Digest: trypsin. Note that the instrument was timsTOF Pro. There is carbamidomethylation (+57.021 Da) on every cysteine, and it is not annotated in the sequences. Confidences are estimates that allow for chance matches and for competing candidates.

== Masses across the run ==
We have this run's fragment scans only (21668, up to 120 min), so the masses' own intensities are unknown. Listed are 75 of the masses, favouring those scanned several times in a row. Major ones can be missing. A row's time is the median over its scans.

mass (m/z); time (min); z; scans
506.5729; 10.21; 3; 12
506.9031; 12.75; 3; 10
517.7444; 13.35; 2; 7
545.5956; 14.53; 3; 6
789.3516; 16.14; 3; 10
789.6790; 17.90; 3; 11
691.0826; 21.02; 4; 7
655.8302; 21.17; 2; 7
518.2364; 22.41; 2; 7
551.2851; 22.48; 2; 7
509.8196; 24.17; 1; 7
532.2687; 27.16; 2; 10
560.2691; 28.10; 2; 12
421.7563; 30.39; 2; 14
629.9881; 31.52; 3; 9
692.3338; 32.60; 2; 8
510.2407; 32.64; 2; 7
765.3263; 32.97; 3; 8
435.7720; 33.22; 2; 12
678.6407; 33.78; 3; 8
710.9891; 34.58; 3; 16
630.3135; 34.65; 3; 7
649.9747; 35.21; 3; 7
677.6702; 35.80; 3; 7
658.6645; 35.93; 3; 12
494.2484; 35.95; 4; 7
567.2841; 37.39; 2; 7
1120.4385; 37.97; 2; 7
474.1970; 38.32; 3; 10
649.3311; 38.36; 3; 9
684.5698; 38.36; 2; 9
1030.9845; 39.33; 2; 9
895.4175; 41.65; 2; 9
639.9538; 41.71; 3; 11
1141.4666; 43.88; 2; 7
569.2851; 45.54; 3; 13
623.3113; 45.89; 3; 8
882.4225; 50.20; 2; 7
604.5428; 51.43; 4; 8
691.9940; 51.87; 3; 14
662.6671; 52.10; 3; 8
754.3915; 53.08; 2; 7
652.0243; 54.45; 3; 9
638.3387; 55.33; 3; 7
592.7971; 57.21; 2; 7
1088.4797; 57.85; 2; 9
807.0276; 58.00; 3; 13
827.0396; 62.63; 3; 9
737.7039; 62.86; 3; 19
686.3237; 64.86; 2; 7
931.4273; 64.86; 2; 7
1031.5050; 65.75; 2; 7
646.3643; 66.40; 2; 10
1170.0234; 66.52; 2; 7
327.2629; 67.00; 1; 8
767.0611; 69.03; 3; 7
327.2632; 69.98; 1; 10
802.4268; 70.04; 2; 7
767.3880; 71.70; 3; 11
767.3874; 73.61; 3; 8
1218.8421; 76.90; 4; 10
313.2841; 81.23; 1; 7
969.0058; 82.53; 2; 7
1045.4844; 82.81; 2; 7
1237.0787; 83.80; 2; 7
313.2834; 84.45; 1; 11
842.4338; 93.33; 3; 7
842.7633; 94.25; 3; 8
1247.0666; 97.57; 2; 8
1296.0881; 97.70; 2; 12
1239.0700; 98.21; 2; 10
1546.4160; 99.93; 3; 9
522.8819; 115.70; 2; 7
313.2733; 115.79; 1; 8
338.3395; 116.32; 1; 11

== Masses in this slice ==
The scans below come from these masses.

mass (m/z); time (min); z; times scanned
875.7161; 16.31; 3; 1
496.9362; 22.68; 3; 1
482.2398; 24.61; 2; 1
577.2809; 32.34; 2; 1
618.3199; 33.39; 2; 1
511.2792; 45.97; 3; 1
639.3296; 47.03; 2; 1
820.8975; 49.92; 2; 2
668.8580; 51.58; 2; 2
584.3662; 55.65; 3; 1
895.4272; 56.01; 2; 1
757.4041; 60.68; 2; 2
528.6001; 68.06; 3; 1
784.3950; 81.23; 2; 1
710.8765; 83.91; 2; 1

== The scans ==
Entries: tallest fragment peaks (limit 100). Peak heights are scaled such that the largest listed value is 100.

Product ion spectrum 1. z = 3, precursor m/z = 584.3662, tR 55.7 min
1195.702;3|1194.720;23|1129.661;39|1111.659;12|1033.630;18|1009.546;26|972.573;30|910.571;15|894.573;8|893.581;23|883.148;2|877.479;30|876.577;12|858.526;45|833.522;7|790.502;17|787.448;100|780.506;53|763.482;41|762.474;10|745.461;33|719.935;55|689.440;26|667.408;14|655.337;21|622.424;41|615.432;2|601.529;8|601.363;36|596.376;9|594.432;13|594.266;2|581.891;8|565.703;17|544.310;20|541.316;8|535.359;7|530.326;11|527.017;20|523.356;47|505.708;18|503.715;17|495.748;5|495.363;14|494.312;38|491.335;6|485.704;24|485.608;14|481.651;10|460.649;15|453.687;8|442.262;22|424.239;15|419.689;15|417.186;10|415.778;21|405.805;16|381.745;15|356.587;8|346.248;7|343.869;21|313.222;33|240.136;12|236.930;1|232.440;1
Possible peptides:
* KAIPLVGTIASVATGKPK (prob. 90%)
Assigned peaks: b3 (313.222); b8-18^2 (381.745); a5 (495.363); b5 (523.356); y5 (530.326); a6 (594.432); y6 (601.363); b6 (622.424); y15^2 (719.935); b16-18^2 (745.461); b8-18 (762.474); b8-17 (763.482); b8 (780.506); b9 (893.581); b11-18 (1033.630); y12-18 (1111.659); y12 (1129.661)

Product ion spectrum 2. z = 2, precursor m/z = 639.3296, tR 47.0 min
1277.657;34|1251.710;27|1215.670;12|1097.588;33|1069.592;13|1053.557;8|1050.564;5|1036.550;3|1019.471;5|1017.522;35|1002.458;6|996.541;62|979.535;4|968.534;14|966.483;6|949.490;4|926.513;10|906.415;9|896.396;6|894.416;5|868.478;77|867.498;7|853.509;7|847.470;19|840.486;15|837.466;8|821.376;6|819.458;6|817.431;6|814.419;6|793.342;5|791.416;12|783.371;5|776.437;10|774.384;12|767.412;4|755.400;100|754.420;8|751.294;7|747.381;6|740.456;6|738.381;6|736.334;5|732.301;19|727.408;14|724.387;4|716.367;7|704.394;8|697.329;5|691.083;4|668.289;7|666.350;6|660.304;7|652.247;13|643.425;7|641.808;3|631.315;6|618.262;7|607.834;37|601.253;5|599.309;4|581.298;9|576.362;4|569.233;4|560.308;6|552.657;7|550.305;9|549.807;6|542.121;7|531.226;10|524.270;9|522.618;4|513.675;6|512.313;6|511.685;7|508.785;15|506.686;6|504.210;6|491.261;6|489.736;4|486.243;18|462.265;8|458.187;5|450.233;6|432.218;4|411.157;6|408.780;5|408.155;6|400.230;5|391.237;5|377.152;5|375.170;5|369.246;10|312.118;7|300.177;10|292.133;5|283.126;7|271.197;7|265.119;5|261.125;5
Possible peptides: unknown

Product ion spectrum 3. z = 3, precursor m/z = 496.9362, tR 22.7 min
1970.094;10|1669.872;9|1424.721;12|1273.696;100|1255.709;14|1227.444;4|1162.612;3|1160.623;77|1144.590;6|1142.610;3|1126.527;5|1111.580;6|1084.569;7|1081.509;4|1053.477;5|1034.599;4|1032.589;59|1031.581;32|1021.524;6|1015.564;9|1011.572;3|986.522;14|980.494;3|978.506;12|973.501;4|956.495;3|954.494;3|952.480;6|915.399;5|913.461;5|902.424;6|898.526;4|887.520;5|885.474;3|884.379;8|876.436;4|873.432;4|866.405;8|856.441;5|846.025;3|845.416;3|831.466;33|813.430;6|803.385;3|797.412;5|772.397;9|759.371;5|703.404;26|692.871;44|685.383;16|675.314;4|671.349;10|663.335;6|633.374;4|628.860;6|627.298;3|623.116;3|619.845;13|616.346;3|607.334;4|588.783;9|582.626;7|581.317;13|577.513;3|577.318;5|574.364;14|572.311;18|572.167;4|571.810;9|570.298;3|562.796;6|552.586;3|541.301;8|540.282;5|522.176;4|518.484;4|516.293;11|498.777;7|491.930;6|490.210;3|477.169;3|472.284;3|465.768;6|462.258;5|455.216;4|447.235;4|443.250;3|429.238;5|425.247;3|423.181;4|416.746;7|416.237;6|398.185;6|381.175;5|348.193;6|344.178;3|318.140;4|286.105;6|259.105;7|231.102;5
Possible peptides:
* SQLETVQERGTLK (prob. 99%)
Assigned peaks: LET internal (344.178); y7^2 (416.237); LETV internal (443.250); y8^2 (465.768); y9^2 (516.293); y10-18^2 (571.810); y10-17^2 (572.311); y5 (574.364); b12-17^2 (663.335); y12-17^2 (692.871); y6 (703.404); y7 (831.466); y9 (1031.581); y10-18 (1142.610); y10 (1160.623); y11-18 (1255.709); y11 (1273.696)

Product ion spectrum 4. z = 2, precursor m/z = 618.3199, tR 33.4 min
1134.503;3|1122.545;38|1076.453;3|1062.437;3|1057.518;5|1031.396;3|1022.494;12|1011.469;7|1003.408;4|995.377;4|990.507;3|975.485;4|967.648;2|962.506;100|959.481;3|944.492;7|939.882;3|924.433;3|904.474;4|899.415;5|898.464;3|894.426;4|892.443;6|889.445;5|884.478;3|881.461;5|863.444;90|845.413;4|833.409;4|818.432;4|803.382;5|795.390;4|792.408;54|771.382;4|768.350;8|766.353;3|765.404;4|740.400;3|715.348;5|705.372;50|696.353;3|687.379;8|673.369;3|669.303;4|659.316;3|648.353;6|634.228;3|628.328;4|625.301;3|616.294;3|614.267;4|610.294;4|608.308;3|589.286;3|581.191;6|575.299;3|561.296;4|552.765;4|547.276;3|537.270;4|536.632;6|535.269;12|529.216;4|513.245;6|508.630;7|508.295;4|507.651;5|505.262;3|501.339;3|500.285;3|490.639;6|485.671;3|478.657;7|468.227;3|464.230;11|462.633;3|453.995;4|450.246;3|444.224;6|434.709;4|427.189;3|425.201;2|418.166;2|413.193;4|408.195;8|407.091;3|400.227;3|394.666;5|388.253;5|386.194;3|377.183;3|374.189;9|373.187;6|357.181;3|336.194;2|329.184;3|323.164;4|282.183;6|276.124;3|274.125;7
Possible peptides:
* LCVASGIAESTK (prob. 99%)
Assigned peaks: b2 (274.125); b3 (373.187); b4 (444.224); y4 (464.230); b5-18 (513.245); y5 (535.269); y11-18^2 (552.765); y6 (648.353); y7 (705.372); y8 (792.408); y9 (863.444); y10-18 (944.492); y10 (962.506); y11 (1122.545)

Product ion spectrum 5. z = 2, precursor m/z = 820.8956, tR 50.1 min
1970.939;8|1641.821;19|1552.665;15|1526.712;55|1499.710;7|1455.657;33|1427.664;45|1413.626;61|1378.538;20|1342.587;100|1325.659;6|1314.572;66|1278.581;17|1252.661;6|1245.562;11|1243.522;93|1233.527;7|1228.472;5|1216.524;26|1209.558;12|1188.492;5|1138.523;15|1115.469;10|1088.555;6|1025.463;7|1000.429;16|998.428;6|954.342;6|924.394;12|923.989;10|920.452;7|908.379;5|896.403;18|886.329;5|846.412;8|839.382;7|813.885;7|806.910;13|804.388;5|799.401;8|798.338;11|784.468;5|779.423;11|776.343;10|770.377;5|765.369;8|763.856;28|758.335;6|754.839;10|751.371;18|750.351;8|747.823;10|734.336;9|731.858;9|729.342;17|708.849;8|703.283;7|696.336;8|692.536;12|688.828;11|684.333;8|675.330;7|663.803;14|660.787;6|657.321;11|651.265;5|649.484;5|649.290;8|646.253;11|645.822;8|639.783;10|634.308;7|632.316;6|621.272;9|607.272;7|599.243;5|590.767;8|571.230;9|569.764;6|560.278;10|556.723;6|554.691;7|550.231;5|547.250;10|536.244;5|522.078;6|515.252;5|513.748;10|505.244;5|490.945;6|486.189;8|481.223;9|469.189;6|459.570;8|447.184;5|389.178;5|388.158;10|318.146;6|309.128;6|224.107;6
Possible peptides: no confident match

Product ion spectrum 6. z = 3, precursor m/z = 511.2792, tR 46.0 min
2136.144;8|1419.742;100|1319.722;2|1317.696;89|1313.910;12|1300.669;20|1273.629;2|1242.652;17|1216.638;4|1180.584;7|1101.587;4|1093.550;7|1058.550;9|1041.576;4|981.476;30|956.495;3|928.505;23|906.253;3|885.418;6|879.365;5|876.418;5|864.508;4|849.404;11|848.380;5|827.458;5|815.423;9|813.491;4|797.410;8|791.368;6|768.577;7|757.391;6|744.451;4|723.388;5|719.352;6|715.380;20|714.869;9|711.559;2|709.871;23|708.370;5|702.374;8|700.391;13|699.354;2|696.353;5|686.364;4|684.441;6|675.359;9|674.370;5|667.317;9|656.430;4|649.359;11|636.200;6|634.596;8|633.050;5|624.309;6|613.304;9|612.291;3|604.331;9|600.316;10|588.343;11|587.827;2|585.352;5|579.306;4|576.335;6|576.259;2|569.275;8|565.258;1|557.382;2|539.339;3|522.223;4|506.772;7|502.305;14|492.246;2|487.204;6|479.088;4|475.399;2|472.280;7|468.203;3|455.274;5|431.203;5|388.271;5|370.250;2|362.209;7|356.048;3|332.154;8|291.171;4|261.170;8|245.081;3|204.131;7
Possible peptides:
* ITTRLVEDLEASGK (prob. 99%)
Assigned peaks: y2 (204.131); y3 (291.171); y4 (362.209); b4 (472.280); EDLE internal (487.204); y11-17^2 (600.316); y6 (604.331); b6 (684.441); y13^2 (709.871); y7 (719.352); b7 (813.491); y8 (848.380); b8 (928.505); b9 (1041.576); y11 (1216.638); y12-17 (1300.669); y12 (1317.696)

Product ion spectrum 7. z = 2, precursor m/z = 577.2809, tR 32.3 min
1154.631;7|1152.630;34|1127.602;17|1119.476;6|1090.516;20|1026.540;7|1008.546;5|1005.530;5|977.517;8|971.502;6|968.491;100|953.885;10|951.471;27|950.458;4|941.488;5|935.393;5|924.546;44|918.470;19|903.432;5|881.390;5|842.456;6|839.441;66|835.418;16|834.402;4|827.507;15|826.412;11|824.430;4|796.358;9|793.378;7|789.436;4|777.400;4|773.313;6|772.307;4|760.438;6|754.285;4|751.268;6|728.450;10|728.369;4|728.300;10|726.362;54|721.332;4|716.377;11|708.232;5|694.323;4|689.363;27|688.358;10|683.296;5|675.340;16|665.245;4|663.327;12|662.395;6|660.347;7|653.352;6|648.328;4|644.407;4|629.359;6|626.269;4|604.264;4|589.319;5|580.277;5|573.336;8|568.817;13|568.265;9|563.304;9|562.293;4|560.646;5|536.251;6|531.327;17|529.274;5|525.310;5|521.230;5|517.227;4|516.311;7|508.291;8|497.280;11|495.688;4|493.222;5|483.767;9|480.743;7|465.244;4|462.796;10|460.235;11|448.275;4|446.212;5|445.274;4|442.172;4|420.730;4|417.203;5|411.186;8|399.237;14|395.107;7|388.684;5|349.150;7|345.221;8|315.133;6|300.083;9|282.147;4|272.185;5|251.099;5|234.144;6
Possible peptides:
* GQEIYDTISK (prob. 99%)
Assigned peaks: y2 (234.144); b3 (315.133); b4-17 (411.186); y4 (448.275); y5 (563.304); y6 (726.362); y7 (839.441); y8-17 (951.471); y8 (968.491)

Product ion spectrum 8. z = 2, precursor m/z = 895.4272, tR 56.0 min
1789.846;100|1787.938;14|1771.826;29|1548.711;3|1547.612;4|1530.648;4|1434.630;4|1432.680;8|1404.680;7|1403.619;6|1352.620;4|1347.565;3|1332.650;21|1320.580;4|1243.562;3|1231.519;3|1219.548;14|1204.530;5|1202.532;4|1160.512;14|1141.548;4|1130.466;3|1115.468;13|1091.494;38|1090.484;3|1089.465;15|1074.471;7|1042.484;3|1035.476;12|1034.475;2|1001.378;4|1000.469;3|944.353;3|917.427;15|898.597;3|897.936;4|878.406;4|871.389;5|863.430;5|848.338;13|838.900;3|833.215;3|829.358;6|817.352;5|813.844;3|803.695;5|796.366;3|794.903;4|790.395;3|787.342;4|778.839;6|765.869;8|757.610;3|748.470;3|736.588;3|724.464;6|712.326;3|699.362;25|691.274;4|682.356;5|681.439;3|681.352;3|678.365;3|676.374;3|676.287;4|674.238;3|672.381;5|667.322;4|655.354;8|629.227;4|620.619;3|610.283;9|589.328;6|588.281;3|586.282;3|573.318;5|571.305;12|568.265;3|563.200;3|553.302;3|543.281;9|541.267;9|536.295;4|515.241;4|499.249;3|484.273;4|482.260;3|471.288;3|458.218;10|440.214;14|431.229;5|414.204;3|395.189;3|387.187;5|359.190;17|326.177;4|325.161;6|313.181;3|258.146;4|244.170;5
Possible peptides:
* LSGEALQGDENFGIDPK (prob. 99%)
Assigned peaks: y2 (244.170); b3 (258.146); y3 (359.190); b4 (387.187); b5-18 (440.214); b5 (458.218); b6-18 (553.302); b6 (571.305); y11^2 (610.283); y6 (676.374); b7-18 (681.352); b7 (699.362); y7 (790.395); y16^2 (838.900); b10 (1000.469); y9 (1034.475); y10-17 (1074.471); y10 (1091.494); y11-17 (1202.532); y11 (1219.548); b12-18 (1243.562); y12 (1332.650); precursor (1789.846)

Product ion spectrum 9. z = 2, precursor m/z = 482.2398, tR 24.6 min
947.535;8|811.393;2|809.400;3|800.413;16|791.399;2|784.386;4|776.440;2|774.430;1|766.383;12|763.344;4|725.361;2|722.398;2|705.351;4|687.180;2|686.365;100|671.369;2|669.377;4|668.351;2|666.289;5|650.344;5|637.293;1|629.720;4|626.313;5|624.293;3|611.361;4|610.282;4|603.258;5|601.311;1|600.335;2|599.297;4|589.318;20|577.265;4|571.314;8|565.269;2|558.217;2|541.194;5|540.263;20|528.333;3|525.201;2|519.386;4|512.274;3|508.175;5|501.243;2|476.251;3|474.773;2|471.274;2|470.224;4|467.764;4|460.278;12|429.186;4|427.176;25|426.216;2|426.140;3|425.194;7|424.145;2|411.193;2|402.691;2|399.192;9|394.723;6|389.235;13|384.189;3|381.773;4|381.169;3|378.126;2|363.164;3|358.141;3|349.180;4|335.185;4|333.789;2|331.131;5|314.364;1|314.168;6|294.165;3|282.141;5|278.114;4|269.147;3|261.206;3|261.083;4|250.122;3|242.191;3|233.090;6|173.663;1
Possible peptides:
* YNPEAELK (prob. 99%)
Assigned peaks: a2 (250.122); b2-17 (261.083); b2 (278.114); AEL internal (314.168); b3-17 (358.141); y3 (389.235); y4 (460.278); PEAEL internal (540.263); b5-17 (558.217); y5-18 (571.314); y5 (589.318); y6-18 (668.351); y6 (686.365); y7 (800.413)

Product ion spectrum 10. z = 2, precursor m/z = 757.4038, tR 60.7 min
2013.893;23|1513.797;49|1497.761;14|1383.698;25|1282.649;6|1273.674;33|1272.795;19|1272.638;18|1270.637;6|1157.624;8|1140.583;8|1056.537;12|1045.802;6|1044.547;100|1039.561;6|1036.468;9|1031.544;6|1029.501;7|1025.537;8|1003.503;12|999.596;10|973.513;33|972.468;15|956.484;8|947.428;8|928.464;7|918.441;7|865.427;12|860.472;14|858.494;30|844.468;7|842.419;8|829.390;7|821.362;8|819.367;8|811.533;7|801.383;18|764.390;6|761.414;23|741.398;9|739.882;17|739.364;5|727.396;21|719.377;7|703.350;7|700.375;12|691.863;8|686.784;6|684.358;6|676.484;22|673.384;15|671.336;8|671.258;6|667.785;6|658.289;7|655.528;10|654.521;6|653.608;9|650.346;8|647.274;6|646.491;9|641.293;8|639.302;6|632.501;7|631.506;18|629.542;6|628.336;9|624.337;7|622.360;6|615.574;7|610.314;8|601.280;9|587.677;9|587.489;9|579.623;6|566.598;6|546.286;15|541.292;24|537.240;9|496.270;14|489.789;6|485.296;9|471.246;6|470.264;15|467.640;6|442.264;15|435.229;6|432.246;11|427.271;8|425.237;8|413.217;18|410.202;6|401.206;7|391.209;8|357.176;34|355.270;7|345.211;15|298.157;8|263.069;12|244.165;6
Possible peptides:
* LQDIADVSEVVTPK (prob. 99%)
Assigned peaks: y2 (244.165); y3 (345.211); b3 (357.176); a4 (442.264); b4 (470.264); b5 (541.292); y12-17^2 (628.336); b6-17 (639.302); y13-18^2 (691.863); y7-18 (741.398); b8 (842.419); y8 (858.494); y9-17 (956.484); y9 (973.513); y10 (1044.547); y11 (1157.624); b12 (1270.637); y12 (1272.638); y13-17 (1383.698); precursor (1513.797)

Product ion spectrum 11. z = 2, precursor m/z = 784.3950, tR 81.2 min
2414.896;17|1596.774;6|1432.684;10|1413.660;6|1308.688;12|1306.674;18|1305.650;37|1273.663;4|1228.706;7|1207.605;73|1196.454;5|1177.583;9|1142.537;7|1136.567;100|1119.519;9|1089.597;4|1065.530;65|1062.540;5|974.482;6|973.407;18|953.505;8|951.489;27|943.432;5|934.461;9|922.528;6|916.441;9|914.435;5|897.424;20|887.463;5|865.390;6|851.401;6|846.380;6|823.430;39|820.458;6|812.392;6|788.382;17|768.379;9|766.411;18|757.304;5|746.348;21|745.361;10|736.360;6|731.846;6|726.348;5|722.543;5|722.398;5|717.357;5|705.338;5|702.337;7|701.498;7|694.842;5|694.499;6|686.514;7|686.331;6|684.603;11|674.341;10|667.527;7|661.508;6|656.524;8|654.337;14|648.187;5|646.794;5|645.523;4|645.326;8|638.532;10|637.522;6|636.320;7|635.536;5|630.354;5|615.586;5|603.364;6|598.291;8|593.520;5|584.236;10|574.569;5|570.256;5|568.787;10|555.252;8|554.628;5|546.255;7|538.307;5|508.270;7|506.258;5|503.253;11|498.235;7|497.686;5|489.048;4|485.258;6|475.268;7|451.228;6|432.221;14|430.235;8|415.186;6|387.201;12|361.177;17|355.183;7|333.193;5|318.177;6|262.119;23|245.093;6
Possible peptides:
* FNVAANQGLFDLMK (prob. 99%)
Assigned peaks: b2-17 (245.093); b2 (262.119); GLF internal (318.177); a3 (333.193); b4 (432.221); b5 (503.253); y4 (506.258); y10^2 (568.787); y12-17^2 (645.326); b7 (745.361); y6 (766.411); y7 (823.430); y8-17 (934.461); y8 (951.489); b10 (1062.540); y9 (1065.530); y10 (1136.567); y11 (1207.605); y12 (1306.674)

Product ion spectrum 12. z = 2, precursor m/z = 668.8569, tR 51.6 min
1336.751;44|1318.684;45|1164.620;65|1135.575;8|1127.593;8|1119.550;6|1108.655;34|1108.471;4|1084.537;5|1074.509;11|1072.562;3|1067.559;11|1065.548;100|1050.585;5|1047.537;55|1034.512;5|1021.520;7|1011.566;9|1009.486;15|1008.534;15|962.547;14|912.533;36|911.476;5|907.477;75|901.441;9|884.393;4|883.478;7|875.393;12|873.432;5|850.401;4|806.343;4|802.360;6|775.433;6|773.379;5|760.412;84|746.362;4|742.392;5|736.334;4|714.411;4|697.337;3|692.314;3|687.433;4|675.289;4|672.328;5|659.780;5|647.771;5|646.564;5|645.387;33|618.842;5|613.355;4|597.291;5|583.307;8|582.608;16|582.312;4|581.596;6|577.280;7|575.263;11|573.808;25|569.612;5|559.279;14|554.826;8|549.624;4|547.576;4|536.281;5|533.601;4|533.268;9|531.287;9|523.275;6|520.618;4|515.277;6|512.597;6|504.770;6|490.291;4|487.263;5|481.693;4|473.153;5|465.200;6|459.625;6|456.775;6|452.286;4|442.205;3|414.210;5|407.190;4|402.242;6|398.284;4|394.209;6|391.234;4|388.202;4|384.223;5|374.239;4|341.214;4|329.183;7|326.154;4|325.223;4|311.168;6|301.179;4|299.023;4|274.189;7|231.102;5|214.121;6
Possible peptides:
* TAVGTFN[+0.9840]GTLAGVK (prob. 99%)
Assigned peaks: b4-18 (311.168); b4 (329.183); LAGV internal (341.214); y4 (374.239); y10^2 (504.770); b6-18 (559.279); y12-18^2 (573.808); y7 (645.387); b7-17 (675.289); b7 (692.314); y8 (760.412); b9 (850.401); y9 (907.477); y10 (1008.534); b11 (1034.512); y11-18 (1047.537); y11 (1065.548); b12-17 (1074.509); y12 (1164.620)

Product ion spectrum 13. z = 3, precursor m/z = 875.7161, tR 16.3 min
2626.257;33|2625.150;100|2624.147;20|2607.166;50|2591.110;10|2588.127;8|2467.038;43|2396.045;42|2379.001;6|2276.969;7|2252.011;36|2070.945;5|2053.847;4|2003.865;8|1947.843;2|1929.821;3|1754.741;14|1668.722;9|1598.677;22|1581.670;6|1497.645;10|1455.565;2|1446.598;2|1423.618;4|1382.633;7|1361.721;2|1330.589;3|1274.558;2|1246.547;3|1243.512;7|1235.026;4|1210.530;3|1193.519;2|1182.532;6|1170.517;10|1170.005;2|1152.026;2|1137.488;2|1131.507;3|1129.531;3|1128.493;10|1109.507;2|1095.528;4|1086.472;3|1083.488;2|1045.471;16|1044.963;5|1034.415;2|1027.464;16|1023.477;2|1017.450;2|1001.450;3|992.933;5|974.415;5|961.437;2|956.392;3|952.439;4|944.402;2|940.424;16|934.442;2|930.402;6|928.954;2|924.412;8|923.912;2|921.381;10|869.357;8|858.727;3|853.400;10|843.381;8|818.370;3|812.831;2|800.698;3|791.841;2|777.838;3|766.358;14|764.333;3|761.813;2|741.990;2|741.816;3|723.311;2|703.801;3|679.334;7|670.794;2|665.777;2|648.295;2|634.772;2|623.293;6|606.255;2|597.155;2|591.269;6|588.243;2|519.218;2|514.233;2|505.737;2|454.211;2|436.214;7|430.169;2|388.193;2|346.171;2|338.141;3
Possible peptides:
* SAAGSYSGSRTGVNSDTSSSSGSVSSSR (prob. 99%)
Assigned peaks: SGSR internal (388.193); y4 (436.214); y11^2 (514.233); b6-18 (519.218); b13^2 (591.269); b7-18 (606.255); b14^2 (648.295); y14^2 (665.777); y7 (679.334); y8 (766.358); y17-18^2 (791.841); b18^2 (843.381); y9 (853.400); b20-18^2 (921.381); b10 (924.412); b20^2 (930.402); y10 (940.424); y21-17^2 (992.933); y21^2 (1001.450); y11 (1027.464); y22^2 (1044.963); b24-18^2 (1086.472); y12 (1128.493); y24^2 (1170.005); b26^2 (1182.532); y13 (1243.512); y14 (1330.589); b15 (1382.633); b16 (1497.645); b17-17 (1581.670); b17 (1598.677); b18-17 (1668.722); b19-18 (1754.741); b21-17 (1929.821); b22 (2003.865); y22-18 (2070.945); y23 (2252.011); b25 (2276.969); y25-17 (2379.001); y25 (2396.045); y26 (2467.038); precursor (2625.150)

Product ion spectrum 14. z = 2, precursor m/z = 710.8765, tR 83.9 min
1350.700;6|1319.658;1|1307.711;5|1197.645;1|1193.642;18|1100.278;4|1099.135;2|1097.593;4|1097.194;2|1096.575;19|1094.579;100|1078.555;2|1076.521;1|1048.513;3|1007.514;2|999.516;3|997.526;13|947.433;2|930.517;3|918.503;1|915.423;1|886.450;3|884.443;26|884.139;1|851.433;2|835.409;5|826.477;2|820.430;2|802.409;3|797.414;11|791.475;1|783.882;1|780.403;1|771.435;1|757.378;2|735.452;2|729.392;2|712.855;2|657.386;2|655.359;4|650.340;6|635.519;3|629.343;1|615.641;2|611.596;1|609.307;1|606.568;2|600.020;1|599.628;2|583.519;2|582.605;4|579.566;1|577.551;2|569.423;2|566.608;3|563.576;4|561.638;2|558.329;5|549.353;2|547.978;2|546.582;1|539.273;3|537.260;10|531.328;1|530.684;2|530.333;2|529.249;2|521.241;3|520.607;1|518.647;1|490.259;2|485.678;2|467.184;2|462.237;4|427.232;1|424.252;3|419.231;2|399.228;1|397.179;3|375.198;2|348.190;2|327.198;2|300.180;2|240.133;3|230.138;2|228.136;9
Possible peptides:
* INVPISFINFEK (prob. 90%)
Assigned peaks: b2 (228.136); b3 (327.198); ISF internal (348.190); FIN internal (375.198); b4 (424.252); y8-18^2 (490.259); y4 (537.260); y9-17^2 (539.273); y5 (650.340); b7 (771.435); y6 (797.414); y7 (884.443); y8 (997.526); y9 (1094.579); y10 (1193.642); y11 (1307.711)

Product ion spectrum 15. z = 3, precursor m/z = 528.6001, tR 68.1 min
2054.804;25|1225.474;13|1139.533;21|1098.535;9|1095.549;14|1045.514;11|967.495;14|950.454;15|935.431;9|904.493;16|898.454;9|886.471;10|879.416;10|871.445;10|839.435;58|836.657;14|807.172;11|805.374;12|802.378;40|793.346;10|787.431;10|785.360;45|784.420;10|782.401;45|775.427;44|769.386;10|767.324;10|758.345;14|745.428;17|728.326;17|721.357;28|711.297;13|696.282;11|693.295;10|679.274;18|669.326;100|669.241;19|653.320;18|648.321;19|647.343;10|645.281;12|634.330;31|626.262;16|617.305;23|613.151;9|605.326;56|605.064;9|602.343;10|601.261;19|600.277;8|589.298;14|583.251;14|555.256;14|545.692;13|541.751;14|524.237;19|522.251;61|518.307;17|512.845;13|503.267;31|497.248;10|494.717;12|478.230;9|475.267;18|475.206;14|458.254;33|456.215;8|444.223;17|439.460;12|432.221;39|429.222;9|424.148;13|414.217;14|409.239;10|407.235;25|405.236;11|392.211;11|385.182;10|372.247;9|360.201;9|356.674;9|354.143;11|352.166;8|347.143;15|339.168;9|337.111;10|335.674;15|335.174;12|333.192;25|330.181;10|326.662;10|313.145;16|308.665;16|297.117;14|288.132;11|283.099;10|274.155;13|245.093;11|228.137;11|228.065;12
Compared with scan 11, this peptide measures about 16.00 Da heavier. The peaks in common include scan 11's b4. Shifted by that mass: that scan's y4 to 522.251, y6 to 782.401, y7 to 839.435, y8 to 967.495.
Possible peptides:
* FNVAANQGLFDLM[+15.9949]K (prob. 99%)
Assigned peaks: b2-17 (245.093); a3 (333.192); y5^2 (335.174); AANQ internal (385.182); y3 (407.235); b4-18 (414.217); b4 (432.221); a5 (475.267); b5 (503.267); y4 (522.251); b6-17 (600.277); y5-64 (605.326); b6 (617.305); y12-17^2 (653.320); y5 (669.326); b7-17 (728.326); y6 (782.401); b8-17 (785.360); b8 (802.378); y7 (839.435); b9-17 (898.454); y8-17 (950.454); y8 (967.495); b10-17 (1045.514)

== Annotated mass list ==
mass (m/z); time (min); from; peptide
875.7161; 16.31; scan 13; SAAGSYSGSRTGVNSDTSSSSGSVSSSR
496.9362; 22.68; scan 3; SQLETVQERGTLK
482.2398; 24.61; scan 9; YNPEAELK
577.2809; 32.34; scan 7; GQEIYDTISK
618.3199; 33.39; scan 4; LCVASGIAESTK
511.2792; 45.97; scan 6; ITTRLVEDLEASGK
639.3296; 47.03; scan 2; unknown
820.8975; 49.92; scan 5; unknown
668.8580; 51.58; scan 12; TAVGTFN[+0.9840]GTLAGVK
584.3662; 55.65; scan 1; KAIPLVGTIASVATGKPK
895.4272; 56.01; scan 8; LSGEALQGDENFGIDPK
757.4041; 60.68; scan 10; LQDIADVSEVVTPK
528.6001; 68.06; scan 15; FNVAANQGLFDLM[+15.9949]K
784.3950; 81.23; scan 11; FNVAANQGLFDLMK
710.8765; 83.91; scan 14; INVPISFINFEK